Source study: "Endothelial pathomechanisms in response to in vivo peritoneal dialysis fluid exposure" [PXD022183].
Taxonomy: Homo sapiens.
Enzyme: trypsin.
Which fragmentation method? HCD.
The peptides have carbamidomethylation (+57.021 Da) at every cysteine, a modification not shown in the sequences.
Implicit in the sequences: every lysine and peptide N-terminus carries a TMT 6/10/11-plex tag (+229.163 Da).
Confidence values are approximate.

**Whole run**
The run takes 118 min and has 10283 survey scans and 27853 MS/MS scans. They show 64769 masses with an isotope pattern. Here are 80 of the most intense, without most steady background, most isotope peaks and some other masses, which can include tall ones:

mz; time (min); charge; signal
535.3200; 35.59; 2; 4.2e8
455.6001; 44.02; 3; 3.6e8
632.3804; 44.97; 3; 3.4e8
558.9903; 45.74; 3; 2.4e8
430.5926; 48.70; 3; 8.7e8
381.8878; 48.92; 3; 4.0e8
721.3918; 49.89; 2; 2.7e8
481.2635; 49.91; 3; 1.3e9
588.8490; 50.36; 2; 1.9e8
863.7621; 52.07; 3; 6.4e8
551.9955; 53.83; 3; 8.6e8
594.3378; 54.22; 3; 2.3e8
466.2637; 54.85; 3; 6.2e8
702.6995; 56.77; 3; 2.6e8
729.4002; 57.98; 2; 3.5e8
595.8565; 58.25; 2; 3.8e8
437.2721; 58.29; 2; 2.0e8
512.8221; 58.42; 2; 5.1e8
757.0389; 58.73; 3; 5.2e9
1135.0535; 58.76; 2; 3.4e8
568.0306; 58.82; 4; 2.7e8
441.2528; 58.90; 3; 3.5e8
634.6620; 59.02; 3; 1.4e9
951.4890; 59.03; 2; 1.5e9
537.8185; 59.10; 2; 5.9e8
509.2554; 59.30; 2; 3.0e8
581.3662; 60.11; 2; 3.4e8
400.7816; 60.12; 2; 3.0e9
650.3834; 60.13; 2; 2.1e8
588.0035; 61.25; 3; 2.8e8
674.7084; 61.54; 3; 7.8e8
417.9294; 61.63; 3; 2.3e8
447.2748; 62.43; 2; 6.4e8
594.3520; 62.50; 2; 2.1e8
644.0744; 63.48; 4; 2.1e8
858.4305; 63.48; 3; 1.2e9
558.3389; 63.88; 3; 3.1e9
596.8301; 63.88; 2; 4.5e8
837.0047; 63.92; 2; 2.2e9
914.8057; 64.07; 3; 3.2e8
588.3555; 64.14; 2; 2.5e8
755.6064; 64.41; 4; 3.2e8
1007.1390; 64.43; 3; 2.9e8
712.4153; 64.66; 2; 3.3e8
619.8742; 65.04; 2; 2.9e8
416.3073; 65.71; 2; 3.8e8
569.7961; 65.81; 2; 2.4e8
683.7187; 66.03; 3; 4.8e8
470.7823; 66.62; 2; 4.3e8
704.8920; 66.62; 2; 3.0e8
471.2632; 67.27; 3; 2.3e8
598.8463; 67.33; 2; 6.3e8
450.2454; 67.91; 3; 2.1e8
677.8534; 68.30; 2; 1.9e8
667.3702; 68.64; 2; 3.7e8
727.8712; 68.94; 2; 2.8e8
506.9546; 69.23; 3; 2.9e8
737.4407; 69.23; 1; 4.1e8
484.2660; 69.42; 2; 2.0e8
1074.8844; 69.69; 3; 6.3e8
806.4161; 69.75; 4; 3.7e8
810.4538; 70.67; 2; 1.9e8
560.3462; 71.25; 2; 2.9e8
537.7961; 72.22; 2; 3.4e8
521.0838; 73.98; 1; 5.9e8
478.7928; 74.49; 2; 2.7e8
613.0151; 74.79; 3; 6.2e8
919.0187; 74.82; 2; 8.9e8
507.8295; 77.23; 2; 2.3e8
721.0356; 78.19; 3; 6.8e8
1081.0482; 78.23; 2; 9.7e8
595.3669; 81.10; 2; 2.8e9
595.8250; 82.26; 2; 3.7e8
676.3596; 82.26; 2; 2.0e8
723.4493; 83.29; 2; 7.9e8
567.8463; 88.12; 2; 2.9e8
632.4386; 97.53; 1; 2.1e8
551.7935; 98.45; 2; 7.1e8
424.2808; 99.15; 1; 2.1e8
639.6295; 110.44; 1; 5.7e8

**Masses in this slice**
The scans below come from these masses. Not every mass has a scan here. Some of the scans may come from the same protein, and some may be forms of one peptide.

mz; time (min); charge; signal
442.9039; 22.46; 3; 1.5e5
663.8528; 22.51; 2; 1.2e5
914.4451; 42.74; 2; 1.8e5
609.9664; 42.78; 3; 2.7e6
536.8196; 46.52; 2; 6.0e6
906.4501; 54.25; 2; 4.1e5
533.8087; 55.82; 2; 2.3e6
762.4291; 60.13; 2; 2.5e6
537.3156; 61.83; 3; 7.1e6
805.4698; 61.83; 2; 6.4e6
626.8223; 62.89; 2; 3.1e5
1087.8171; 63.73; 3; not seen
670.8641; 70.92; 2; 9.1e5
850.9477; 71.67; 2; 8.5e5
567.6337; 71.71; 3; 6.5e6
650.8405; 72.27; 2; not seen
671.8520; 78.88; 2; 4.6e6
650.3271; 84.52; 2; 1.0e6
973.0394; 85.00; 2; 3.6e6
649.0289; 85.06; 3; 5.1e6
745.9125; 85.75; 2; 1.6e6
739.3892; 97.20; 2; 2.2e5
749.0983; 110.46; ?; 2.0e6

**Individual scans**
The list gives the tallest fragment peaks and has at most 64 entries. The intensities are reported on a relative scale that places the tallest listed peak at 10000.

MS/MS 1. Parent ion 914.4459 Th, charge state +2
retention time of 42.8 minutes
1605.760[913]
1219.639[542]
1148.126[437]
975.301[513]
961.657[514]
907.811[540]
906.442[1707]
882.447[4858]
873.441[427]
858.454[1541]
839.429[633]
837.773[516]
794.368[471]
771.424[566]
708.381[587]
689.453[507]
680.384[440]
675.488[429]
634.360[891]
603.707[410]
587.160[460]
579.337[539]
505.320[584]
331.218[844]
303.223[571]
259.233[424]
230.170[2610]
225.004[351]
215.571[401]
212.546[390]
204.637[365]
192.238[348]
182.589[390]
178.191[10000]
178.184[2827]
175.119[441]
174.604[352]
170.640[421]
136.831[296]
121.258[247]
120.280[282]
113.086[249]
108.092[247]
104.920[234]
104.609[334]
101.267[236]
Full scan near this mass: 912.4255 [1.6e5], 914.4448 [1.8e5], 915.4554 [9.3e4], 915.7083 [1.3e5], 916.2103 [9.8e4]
Top candidate: TFTEM(+15.99)DSHEEK
Probability: 0.90
Protein: Coatomer subunit delta (ARCN1, P48444)
Fragment ions: intact tag = 230.17 | a1 = 303.22 | b1 = 331.22 | y2 = 505.32 | b3 = 579.34 | y3 = 634.36 | a4 = 680.38 | b4 = 708.38 | y4 = 771.42 | y5 = 858.45 | precursor-CH4SO++ = 882.45 | b6-CH4SO = 906.44

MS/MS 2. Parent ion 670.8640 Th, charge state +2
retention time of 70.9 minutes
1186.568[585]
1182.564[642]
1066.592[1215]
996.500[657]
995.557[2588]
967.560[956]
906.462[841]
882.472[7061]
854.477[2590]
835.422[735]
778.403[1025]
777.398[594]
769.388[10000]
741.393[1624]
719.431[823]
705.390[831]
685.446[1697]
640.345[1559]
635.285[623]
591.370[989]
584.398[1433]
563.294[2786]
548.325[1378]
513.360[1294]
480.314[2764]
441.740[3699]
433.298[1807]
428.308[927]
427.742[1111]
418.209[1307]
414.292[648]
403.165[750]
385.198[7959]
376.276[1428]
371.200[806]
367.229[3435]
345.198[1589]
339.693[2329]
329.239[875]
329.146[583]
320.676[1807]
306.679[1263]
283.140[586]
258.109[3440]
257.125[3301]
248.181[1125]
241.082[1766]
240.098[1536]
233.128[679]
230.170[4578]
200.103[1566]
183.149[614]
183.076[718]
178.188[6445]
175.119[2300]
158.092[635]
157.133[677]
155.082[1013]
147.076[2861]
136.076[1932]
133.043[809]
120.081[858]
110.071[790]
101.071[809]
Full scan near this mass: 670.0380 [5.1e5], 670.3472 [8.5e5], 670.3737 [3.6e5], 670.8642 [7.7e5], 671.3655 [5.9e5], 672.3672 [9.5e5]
Top candidate: HLCELLAQQ
Probability: 0.99
Protein: AP-2 complex subunit alpha-1 (AP2A1, O95782)
Fragment ions: Imm-Q = 101.07 | Imm-H = 110.07 | Imm-C(cam) = 133.04 | y1 = 147.08 | internal AQ = 200.10 | intact tag = 230.17 | y2-H2O = 257.13 | y2-NH3 = 258.11 | y3-NH3 = 329.15 | b1 = 367.23 | b4++ = 385.20 | internal LCE = 403.17 | b5++ = 441.74 | b2 = 480.31 | b3 = 640.35 | a4 = 741.39 | b4 = 769.39 | a5 = 854.48 | b5 = 882.47 | a6 = 967.56 | b6 = 995.56 | b7 = 1066.59

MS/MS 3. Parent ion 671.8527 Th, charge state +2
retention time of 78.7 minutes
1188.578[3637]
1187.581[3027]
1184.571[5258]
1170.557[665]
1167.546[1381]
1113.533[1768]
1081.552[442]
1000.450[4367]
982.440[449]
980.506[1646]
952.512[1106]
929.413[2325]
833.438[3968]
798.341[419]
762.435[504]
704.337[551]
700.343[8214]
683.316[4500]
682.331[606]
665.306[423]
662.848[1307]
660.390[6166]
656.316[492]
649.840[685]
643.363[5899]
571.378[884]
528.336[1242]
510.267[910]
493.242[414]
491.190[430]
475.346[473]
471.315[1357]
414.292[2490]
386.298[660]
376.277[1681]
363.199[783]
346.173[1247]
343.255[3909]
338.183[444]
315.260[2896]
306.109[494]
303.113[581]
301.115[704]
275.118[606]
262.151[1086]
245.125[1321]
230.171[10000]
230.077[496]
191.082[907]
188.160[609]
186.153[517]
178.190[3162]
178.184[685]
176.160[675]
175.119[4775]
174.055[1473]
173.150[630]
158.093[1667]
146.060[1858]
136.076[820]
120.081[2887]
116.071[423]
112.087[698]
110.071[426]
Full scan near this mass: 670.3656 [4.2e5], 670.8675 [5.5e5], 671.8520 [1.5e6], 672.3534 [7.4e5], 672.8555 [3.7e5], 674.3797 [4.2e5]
Top candidate: LAGGDW(+3.99)FTSR
Probability: 0.90
Protein: Serine/threonine-protein phosphatase 2A 65 kDa regulatory subunit A alpha isoform (PPP2R1A, P30153)
Fragment ions: Imm-R-NH3 = 112.09 | Imm-F = 120.08 | y1-NH3 = 158.09 | y1 = 175.12 | internal GGD = 230.08 | intact tag = 230.17 | y2-NH3 = 245.13 | y2 = 262.15 | internal AGGD = 301.12 | internal DW(+3.99) = 306.11 | a1 = 315.26 | b1 = 343.26 | y3-NH3 = 346.17 | y3 = 363.20 | a2 = 386.30 | b2 = 414.29 | b3 = 471.32 | y4-NH3 = 493.24 | y4 = 510.27 | b4 = 528.34 | b5 = 643.36 | precursor-H2O++ = 662.85 | y5-H2O = 682.33 | y5-NH3 = 683.32 | y5 = 700.34 | y6-NH3 = 798.34 | b6 = 833.44 | y8 = 929.41 | a7 = 952.51 | b7 = 980.51 | y9-H2O = 982.44 | y9 = 1000.45 | b8 = 1081.55

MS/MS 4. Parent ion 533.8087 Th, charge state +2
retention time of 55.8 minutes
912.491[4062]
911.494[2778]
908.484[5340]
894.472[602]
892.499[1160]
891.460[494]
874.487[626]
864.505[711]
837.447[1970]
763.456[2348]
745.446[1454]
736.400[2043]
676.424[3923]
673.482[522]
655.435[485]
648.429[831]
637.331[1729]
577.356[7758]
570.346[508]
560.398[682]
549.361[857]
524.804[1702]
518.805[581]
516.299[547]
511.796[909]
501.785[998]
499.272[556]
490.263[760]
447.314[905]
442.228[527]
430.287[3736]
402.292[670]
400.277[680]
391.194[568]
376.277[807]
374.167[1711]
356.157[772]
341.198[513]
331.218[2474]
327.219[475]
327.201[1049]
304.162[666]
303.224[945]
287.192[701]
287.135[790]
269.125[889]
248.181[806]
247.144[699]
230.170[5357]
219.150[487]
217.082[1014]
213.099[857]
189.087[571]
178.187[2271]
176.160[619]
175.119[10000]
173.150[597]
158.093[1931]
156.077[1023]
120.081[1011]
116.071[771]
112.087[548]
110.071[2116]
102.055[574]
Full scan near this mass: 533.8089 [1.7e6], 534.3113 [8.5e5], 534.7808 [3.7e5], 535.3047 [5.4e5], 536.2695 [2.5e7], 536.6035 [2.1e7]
Top candidate: TVFVSER
Probability: 0.99
Protein: Sideroflexin-2 (SFXN2, Q96NB2)
Fragment ions: Imm-E = 102.06 | Imm-R-NH3 = 112.09 | Imm-F = 120.08 | y1-NH3 = 158.09 | y1 = 175.12 | internal SE-CO = 189.09 | internal SE = 217.08 | internal VF-CO = 219.15 | intact tag = 230.17 | internal VF = 247.14 | y2-NH3 = 287.14 | a1 = 303.22 | y2 = 304.16 | b1 = 331.22 | y3-NH3 = 374.17 | y3 = 391.19 | a2 = 402.29 | b2 = 430.29 | y4 = 490.26 | precursor-H2O++ = 524.80 | a3 = 549.36 | b3 = 577.36 | y5 = 637.33 | a4 = 648.43 | b4 = 676.42 | y6 = 736.40 | b5-H2O = 745.45 | b5 = 763.46 | a6 = 864.51 | b6-H2O = 874.49 | b6 = 892.50

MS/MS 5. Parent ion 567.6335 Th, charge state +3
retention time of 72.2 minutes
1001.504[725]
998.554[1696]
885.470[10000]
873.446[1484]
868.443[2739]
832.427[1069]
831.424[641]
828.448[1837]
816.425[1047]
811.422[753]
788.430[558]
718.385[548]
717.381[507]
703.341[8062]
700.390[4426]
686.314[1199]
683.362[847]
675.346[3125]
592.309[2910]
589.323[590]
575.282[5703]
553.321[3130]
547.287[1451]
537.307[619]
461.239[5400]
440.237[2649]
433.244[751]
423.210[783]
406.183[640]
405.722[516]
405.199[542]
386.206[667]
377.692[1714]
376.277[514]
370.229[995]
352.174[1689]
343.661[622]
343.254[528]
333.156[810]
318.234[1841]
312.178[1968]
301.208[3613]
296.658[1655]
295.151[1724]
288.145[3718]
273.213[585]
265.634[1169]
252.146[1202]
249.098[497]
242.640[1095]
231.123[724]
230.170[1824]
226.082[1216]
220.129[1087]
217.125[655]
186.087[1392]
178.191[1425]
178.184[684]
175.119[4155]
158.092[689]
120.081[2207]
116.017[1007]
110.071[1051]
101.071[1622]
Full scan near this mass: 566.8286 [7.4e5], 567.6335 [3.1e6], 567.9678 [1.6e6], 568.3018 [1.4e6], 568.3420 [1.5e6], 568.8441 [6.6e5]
Top candidate: ACNQLGQFLQHR
Probability: 0.99
Protein: AP-2 complex subunit alpha-1 (AP2A1, O95782) (or a close relative)
Fragment ions: Imm-Q = 101.07 | Imm-H = 110.07 | Imm-F = 120.08 | y1-NH3 = 158.09 | y1 = 175.12 | internal GQ = 186.09 | intact tag = 230.17 | a1 = 273.21 | y2-NH3 = 295.15 | b1 = 301.21 | y2 = 312.18 | internal GQF = 333.16 | y3-NH3 = 423.21 | a2 = 433.24 | y3 = 440.24 | b2 = 461.24 | a3 = 547.29 | y4 = 553.32 | b3 = 575.28 | a4 = 675.35 | y5-NH3 = 683.36 | b4-NH3 = 686.31 | y5 = 700.39 | b4 = 703.34 | a5 = 788.43 | y6-NH3 = 811.42 | b5 = 816.43 | y6 = 828.45 | y7-NH3 = 868.44 | b6 = 873.45 | y7 = 885.47 | y8 = 998.55 | b7 = 1001.50

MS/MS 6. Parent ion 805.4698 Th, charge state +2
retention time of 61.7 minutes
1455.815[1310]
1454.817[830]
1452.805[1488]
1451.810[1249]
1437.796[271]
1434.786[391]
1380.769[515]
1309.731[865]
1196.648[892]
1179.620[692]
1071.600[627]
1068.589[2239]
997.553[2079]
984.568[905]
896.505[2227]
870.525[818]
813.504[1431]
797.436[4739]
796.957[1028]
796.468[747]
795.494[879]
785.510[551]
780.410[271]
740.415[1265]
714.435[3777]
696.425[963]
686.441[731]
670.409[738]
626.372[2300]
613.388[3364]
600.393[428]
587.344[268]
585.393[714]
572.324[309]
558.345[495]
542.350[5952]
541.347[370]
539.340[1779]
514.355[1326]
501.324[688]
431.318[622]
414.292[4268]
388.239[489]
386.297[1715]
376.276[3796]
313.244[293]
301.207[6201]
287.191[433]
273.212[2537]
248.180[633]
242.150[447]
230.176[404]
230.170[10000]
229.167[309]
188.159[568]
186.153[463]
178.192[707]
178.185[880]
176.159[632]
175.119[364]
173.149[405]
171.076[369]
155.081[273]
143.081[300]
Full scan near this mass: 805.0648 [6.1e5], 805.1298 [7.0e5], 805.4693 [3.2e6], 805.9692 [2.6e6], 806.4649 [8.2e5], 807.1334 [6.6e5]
Top candidate: ALQATVGNSYK
Probability: 0.99
Protein: Lysosome-associated membrane glycoprotein 1 (LAMP1, P11279)
Fragment ions: intact tag = 230.17 | internal LQ = 242.15 | a1 = 273.21 | b1 = 301.21 | y1 = 376.28 | a2 = 386.30 | b2 = 414.29 | a3 = 514.36 | y2 = 539.34 | b3 = 542.35 | a4 = 585.39 | b4 = 613.39 | y3 = 626.37 | a5 = 686.44 | b5-H2O = 696.43 | b5 = 714.44 | y4 = 740.42 | y5-NH3 = 780.41 | a6 = 785.51 | b6-H2O = 795.49 | precursor-H2O++ = 796.47 | precursor-NH3++ = 796.96 | y5 = 797.44 | b6 = 813.50 | b7 = 870.53 | y6 = 896.51 | b8 = 984.57 | y7 = 997.55 | y8 = 1068.59 | b9 = 1071.60 | y9-NH3 = 1179.62 | y9 = 1196.65 | y10 = 1309.73

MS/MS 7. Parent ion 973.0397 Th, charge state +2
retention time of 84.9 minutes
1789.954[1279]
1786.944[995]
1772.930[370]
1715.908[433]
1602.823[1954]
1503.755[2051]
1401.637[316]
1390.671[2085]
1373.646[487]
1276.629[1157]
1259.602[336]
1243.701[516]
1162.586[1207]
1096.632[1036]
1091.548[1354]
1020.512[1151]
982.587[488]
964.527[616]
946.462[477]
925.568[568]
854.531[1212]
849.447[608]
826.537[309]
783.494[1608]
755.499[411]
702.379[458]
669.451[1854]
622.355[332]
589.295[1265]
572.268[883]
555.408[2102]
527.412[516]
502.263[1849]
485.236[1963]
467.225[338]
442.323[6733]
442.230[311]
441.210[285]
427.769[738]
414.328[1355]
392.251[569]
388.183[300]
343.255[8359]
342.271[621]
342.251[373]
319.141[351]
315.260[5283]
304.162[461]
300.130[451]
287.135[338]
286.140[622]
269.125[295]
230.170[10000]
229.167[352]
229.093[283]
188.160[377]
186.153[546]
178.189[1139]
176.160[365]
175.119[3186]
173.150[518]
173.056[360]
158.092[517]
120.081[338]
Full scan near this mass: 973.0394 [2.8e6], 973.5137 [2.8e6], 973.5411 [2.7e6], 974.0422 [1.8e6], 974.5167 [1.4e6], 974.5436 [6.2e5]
Top candidate: IVINNAAGNFISPTER
Probability: 0.99
Protein: 2,4-dienoyl-CoA reductase [(3E)-enoyl-CoA-producing], mitochondrial (DECR1, Q16698)
Fragment ions: Imm-F = 120.08 | y1-NH3 = 158.09 | y1 = 175.12 | internal NN = 229.09 | intact tag = 230.17 | internal SPT = 286.14 | y2-NH3 = 287.14 | internal NNA = 300.13 | y2 = 304.16 | a1 = 315.26 | internal GNF = 319.14 | b1 = 343.26 | y3-NH3 = 388.18 | a2 = 414.33 | b2 = 442.32 | y4-NH3 = 485.24 | y4 = 502.26 | a3 = 527.41 | b3 = 555.41 | y5-NH3 = 572.27 | y5 = 589.30 | b4 = 669.45 | y6 = 702.38 | a5 = 755.50 | b5 = 783.49 | a6 = 826.54 | y7 = 849.45 | b6 = 854.53 | b7 = 925.57 | y8-NH3 = 946.46 | precursor-NH3++ = 964.53 | b8 = 982.59 | y9 = 1020.51 | y10 = 1091.55 | b9 = 1096.63 | y11 = 1162.59 | b10 = 1243.70 | y12-NH3 = 1259.60 | y12 = 1276.63 | y13-NH3 = 1373.65 | y13 = 1390.67 | y14 = 1503.76 | y15 = 1602.82

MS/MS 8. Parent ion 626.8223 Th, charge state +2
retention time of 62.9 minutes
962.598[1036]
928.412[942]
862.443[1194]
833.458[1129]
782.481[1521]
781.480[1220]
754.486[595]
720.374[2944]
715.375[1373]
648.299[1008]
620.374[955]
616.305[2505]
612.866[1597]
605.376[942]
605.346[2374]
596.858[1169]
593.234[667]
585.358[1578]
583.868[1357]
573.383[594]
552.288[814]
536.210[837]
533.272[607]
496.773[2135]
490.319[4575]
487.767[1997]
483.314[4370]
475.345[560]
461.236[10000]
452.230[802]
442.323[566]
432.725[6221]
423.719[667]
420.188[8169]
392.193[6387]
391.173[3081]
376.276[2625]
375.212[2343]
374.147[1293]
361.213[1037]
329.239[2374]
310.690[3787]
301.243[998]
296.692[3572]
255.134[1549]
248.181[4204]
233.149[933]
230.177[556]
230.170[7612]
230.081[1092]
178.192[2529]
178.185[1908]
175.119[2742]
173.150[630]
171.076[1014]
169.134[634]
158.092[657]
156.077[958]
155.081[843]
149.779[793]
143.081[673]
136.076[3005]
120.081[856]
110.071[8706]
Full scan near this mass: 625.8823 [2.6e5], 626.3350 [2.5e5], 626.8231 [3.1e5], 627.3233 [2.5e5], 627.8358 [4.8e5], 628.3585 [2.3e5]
Top candidate: not identified

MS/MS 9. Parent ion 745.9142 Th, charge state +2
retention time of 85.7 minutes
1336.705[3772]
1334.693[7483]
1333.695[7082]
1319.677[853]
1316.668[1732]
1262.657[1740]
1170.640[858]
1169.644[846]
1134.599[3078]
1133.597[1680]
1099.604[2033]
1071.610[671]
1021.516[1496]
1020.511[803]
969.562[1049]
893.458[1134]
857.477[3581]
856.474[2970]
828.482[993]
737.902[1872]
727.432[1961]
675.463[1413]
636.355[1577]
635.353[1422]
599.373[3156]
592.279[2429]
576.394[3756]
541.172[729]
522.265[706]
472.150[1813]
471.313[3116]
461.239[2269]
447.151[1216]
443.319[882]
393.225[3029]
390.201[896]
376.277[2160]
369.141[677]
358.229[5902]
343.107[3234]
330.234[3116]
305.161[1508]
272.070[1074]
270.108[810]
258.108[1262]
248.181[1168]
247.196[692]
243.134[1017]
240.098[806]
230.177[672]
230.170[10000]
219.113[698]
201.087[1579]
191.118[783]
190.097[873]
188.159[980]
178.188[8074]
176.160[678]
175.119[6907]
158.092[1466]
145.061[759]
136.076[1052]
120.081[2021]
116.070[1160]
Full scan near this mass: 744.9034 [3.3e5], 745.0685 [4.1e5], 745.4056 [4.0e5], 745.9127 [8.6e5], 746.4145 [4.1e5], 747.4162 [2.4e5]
Top candidate: QLQQELEAFR
Probability: 0.99
Protein: Tyrosine-protein phosphatase non-receptor type 23 (PTPN23, Q9H3S7)
Fragment ions: Imm-F = 120.08 | y1-NH3 = 158.09 | y1 = 175.12 | intact tag = 230.17 | y2-NH3 = 305.16 | a1 = 330.23 | b1 = 358.23 | y3 = 393.23 | a2 = 443.32 | internal LEAF = 461.24 | b2 = 471.31 | y4 = 522.27 | b3 = 599.37 | y5 = 635.35 | b4 = 727.43 | a5 = 828.48 | b5 = 856.47 | b6 = 969.56 | y8 = 1020.51 | y9 = 1133.60 | b8 = 1169.64 | b8 13C = 1170.64

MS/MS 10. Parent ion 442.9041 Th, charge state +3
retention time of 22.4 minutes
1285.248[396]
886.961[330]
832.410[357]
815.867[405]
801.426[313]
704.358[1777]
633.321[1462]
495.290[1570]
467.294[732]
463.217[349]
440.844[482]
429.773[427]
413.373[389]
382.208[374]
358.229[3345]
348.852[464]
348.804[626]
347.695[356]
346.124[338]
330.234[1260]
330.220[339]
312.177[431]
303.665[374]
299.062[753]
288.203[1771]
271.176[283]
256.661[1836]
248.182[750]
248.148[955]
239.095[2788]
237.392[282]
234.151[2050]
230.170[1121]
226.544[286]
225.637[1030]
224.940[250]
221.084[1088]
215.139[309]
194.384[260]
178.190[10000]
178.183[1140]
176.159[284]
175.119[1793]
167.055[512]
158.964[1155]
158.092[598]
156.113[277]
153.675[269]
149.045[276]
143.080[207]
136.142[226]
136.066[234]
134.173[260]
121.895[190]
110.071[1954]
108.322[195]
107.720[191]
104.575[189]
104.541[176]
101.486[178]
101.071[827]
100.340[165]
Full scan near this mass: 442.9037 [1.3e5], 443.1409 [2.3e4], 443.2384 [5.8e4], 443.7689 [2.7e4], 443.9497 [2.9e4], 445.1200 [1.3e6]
Top candidate: QHQASEEIR
Probability: 0.99
Protein: Spectrin beta chain, erythrocytic (SPTB, P11277)
Fragment ions: Imm-Q = 101.07 | Imm-H = 110.07 | y1-NH3 = 158.09 | y1 = 175.12 | intact tag = 230.17 | b2++ = 248.15 | y2-NH3 = 271.18 | y2 = 288.20 | b3-NH3++ = 303.67 | b3++ = 312.18 | a1 = 330.23 | internal SEE = 346.12 | b4++ = 347.70 | b1 = 358.23 | b5-H2O++ = 382.21 | a2 = 467.29 | b2 = 495.29 | y5 = 633.32 | y6 = 704.36 | y7 = 832.41

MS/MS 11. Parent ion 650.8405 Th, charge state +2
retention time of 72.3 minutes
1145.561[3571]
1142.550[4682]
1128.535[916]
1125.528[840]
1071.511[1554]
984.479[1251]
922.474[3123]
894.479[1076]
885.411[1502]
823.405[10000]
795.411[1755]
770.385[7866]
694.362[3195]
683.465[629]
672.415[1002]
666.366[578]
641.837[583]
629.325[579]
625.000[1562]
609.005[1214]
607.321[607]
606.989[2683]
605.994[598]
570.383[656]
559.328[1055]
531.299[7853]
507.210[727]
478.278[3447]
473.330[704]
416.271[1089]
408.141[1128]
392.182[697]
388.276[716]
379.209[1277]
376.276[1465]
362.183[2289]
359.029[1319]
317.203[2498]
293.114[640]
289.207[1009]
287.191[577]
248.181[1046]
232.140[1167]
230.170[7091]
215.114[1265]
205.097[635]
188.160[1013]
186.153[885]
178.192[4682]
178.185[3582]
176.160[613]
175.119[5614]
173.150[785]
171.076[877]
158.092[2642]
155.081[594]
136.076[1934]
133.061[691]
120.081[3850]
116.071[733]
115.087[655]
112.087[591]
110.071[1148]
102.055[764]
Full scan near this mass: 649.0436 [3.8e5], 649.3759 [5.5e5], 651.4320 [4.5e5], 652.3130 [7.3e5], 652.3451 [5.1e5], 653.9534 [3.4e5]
Top candidate: SVDYEVFGR
Probability: 0.99
Protein: Acylphosphatase-2 (ACYP2, P14621)
Fragment ions: Imm-E = 102.06 | Imm-R-NH3 = 112.09 | Imm-F = 120.08 | Imm-Y = 136.08 | y1-NH3 = 158.09 | y1 = 175.12 | internal FG = 205.10 | y2-NH3 = 215.11 | intact tag = 230.17 | y2 = 232.14 | a1 = 289.21 | internal YE = 293.11 | b1 = 317.20 | y3-NH3 = 362.18 | y3 = 379.21 | a2 = 388.28 | internal YEV = 392.18 | internal DYE = 408.14 | b2 = 416.27 | y4 = 478.28 | internal VDYE = 507.21 | b3 = 531.30 | y5 = 607.32 | precursor-H2O++ = 641.84 | a4 = 666.37 | b4 = 694.36 | y6 = 770.39 | a5 = 795.41 | b5 = 823.41 | y7 = 885.41 | a6 = 894.48 | b6 = 922.47 | y8 = 984.48

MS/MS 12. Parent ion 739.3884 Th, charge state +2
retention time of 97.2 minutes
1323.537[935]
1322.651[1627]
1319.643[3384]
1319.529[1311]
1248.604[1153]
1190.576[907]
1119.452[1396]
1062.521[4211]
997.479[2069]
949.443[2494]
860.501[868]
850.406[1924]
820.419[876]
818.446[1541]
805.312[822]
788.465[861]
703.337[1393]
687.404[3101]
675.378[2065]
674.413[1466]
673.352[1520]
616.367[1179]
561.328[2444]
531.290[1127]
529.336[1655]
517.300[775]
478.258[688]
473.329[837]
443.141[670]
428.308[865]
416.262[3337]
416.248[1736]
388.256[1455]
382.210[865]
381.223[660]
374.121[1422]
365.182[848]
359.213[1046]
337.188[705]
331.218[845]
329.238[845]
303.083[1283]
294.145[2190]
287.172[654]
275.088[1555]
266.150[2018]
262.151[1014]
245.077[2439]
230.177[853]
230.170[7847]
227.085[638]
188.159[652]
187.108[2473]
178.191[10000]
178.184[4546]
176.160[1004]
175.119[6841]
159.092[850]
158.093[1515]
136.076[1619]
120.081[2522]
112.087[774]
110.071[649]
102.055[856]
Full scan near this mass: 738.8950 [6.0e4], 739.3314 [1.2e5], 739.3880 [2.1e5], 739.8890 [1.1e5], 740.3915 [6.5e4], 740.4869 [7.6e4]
Top candidate: WISAMEDQLR
Probability: 0.99
Protein: Spectrin beta chain, erythrocytic (SPTB, P11277)
Fragment ions: Imm-E = 102.06 | Imm-R-NH3 = 112.09 | y1-NH3 = 158.09 | Imm-W = 159.09 | y1 = 175.12 | intact tag = 230.17 | a1 = 388.26 | b1 = 416.25 | y3 = 416.26 | b2 = 529.34 | y4 = 531.29 | b3 = 616.37 | b4 = 687.40 | b5 = 818.45 | y8 = 949.44 | b7 = 1062.52 | b8 = 1190.58

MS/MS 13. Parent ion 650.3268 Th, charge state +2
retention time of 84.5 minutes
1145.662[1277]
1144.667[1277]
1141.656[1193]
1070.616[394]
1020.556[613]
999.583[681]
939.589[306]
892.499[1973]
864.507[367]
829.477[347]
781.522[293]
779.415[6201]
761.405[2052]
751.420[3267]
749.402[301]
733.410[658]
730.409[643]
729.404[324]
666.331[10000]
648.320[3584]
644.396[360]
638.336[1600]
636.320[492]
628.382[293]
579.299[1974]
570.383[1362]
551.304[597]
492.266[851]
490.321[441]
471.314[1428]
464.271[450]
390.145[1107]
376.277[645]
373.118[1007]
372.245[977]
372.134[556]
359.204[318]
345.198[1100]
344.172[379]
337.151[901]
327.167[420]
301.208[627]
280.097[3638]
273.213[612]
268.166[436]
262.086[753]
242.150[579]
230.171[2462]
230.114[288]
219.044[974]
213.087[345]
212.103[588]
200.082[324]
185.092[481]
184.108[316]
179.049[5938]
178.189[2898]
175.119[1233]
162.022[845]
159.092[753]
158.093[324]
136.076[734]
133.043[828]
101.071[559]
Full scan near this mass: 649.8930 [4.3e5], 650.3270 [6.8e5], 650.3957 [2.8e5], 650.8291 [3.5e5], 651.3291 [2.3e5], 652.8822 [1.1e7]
Top candidate: DFSSIIQTC
Probability: 0.99
Protein: Syntaxin-12 (STX12, Q86Y82)
Fragment ions: Imm-Q = 101.07 | Imm-C(cam) = 133.04 | y1 = 179.05 | internal QT-H2O = 212.10 | internal QT = 230.11 | intact tag = 230.17 | internal IQ = 242.15 | y2-H2O = 262.09 | y2 = 280.10 | b1 = 345.20 | y3-H2O = 390.15 | a2 = 464.27 | b2 = 492.27 | a3 = 551.30 | b3 = 579.30 | a4 = 638.34 | b4-H2O = 648.32 | b4 = 666.33 | a5 = 751.42 | b5-H2O = 761.41 | b5 = 779.42 | a6 = 864.51 | b6 = 892.50 | b7 = 1020.56

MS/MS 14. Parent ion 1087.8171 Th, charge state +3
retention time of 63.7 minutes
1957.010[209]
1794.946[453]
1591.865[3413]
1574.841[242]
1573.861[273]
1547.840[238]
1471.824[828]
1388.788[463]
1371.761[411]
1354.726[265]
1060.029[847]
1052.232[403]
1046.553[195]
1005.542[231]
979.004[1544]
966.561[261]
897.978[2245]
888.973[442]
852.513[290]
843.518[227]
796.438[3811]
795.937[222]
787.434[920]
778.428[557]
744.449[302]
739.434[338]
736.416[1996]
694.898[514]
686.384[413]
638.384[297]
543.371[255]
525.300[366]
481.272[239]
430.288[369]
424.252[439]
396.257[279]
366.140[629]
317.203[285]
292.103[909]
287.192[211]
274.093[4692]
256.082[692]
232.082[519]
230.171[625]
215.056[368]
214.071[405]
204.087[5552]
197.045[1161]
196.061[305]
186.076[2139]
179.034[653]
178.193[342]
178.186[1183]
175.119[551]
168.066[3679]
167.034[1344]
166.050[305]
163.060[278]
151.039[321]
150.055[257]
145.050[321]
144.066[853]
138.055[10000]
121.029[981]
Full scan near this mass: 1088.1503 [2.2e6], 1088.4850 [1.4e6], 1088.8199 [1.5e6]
Top candidate: GHTLTLN(+1872.65)FTR
Probability: 0.90
Protein: Lysosome-associated membrane glycoprotein 1 (LAMP1, P11279)
Fragment ions: HexNAc fragment oxonium = 138.06 | HexNAc fragment oxonium = 144.07 | HexNAc-2H2O oxonium = 168.07 | y1 = 175.12 | HexNAc-H2O oxonium = 186.08 | HexNAc oxonium = 204.09 | intact tag = 230.17 | NeuAc-H2O oxonium = 274.09 | b1 = 287.19 | NeuAc oxonium = 292.10 | HexHexNAc oxonium = 366.14 | a2 = 396.26 | b2 = 424.25 | b3 = 525.30 | b4 = 638.38 | Y0++ = 694.90 | b5 = 739.43 | Y1++ = 796.44 | b6 = 852.51 | Y2++ = 897.98 | b7 = 966.56 | Y3++ = 979.00 | Y4++ = 1060.03 | Y0 = 1388.79 | Y1 = 1591.87 | Y2 = 1794.95 | Y3 = 1957.01

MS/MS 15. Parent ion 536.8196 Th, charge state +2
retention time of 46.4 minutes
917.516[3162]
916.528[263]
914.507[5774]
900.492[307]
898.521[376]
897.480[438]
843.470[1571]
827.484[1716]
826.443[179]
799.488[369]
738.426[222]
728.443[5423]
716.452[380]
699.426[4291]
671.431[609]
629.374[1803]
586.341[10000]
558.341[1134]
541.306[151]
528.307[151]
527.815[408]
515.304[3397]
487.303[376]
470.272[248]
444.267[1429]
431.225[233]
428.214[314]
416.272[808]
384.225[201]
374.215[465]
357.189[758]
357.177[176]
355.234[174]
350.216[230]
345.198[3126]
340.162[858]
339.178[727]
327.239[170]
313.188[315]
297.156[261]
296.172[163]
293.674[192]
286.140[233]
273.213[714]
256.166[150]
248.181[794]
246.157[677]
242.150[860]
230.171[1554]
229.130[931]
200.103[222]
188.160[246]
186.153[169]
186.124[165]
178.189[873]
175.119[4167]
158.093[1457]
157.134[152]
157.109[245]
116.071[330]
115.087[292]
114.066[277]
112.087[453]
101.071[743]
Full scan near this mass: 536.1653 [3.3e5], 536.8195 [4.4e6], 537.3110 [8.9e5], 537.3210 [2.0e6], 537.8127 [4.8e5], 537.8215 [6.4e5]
Top candidate: DVAAIQAR
Probability: 0.99
Protein: Spectrin beta chain, erythrocytic (SPTB, P11277)
Fragment ions: Imm-Q = 101.07 | Imm-R-NH3 = 112.09 | y1-H2O = 157.11 | y1-NH3 = 158.09 | y1 = 175.12 | internal QA = 200.10 | y2-NH3 = 229.13 | intact tag = 230.17 | internal IQ = 242.15 | y2 = 246.16 | internal AAI = 256.17 | internal AIQ = 313.19 | b1 = 345.20 | internal VAAI = 355.23 | y3-NH3 = 357.19 | y3 = 374.22 | internal AAIQ = 384.23 | a2 = 416.27 | b2 = 444.27 | y4-NH3 = 470.27 | y4 = 487.30 | b3 = 515.30 | precursor-H2O++ = 527.82 | precursor-NH3++ = 528.31 | y5-NH3 = 541.31 | y5 = 558.34 | b4 = 586.34 | y6 = 629.37 | a5 = 671.43 | b5 = 699.43 | y7 = 728.44 | a6 = 799.49 | b6 = 827.48 | b7 = 898.52

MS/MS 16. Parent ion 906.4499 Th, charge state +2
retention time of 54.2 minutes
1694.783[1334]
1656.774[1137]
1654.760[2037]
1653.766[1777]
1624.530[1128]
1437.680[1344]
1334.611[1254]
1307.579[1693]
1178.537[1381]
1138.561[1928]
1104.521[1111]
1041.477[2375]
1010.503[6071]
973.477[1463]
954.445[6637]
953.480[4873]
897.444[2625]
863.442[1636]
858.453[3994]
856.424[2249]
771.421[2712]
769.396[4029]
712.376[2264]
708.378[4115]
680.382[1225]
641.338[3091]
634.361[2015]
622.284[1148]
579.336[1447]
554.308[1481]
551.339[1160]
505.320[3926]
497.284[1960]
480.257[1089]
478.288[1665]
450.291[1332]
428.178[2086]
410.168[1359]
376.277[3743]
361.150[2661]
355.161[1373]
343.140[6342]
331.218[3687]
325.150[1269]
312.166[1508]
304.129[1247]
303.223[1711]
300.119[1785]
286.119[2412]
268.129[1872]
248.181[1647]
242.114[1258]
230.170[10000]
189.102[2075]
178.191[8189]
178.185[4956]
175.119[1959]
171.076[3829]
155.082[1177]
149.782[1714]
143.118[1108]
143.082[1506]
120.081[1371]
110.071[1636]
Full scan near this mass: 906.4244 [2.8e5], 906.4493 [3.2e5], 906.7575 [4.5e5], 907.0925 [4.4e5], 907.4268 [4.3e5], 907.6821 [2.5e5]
Compared with scan 1, the neutral mass is about 15.99 Da lighter. The peaks in common include that scan's b1, b3, b4, y2, y3, y4 and y5.
Top candidate: TFTEMDSHEEK
Probability: 0.99
Protein: Coatomer subunit delta (ARCN1, P48444)
Fragment ions: Imm-H = 110.07 | Imm-F = 120.08 | intact tag = 230.17 | a1 = 303.22 | b1 = 331.22 | y1 = 376.28 | a2 = 450.29 | b2 = 478.29 | y2 = 505.32 | a3 = 551.34 | b3 = 579.34 | y3 = 634.36 | a4 = 680.38 | b4 = 708.38 | y4 = 771.42 | y5 = 858.45 | precursor-H2O++ = 897.44 | b6 = 954.45 | y6 = 973.48 | b7 = 1041.48 | y7 = 1104.52 | b8 = 1178.54 | b9 = 1307.58 | y9 = 1334.61

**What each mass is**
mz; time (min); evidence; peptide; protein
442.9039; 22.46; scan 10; QHQASEEIR; SPTB
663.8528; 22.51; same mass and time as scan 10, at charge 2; QHQASEEIR; SPTB
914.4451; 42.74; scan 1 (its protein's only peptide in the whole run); TFTEM(+15.99)DSHEEK; ARCN1 (rests on one peptide)
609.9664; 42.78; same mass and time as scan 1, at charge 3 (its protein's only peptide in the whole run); TFTEM(+15.99)DSHEEK; ARCN1 (rests on one peptide)
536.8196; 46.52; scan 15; DVAAIQAR; SPTB
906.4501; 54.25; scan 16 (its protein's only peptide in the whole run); TFTEMDSHEEK; ARCN1 (rests on one peptide)
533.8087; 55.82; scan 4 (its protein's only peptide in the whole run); TVFVSER; SFXN2 (rests on one peptide)
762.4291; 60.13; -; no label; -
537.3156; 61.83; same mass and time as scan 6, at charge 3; ALQATVGNSYK; LAMP1
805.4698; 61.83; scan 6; ALQATVGNSYK; LAMP1
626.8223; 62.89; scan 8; no label; -
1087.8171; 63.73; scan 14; GHTLTLN(+1872.65)FTR; LAMP1
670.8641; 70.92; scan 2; HLCELLAQQ; AP2A1
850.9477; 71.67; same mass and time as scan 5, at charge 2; ACNQLGQFLQHR; AP2A1 (or a close relative)
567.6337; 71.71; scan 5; ACNQLGQFLQHR; AP2A1 (or a close relative)
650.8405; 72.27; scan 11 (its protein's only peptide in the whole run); SVDYEVFGR; ACYP2 (rests on one peptide)
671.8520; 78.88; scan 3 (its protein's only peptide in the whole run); LAGGDW(+3.99)FTSR; PPP2R1A (rests on one peptide)
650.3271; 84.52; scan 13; DFSSIIQTC; STX12
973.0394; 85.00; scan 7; IVINNAAGNFISPTER; DECR1
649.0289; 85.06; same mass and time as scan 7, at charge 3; IVINNAAGNFISPTER; DECR1
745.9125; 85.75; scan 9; QLQQELEAFR; PTPN23
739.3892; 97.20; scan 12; WISAMEDQLR; SPTB
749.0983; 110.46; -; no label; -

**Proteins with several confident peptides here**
- Scans 2 and 5: 2 peptides of AP-2 complex subunit alpha-1 (AP2A1, O95782). These scans cover residues 330-341 and 968-976 of its 977 residues. 1 of the peptides could also come from a close relative.
- Scans 6 and 14: 2 peptides of Lysosome-associated membrane glycoprotein 1 (LAMP1, P11279). These scans cover residues 97-106 and 327-337 of its 417 residues.
- Scans 10, 12 and 15: 3 peptides of Spectrin beta chain, erythrocytic (SPTB, P11277). These scans cover residues 1003-1010, 1394-1403 and 1973-1981 of its 2137 residues.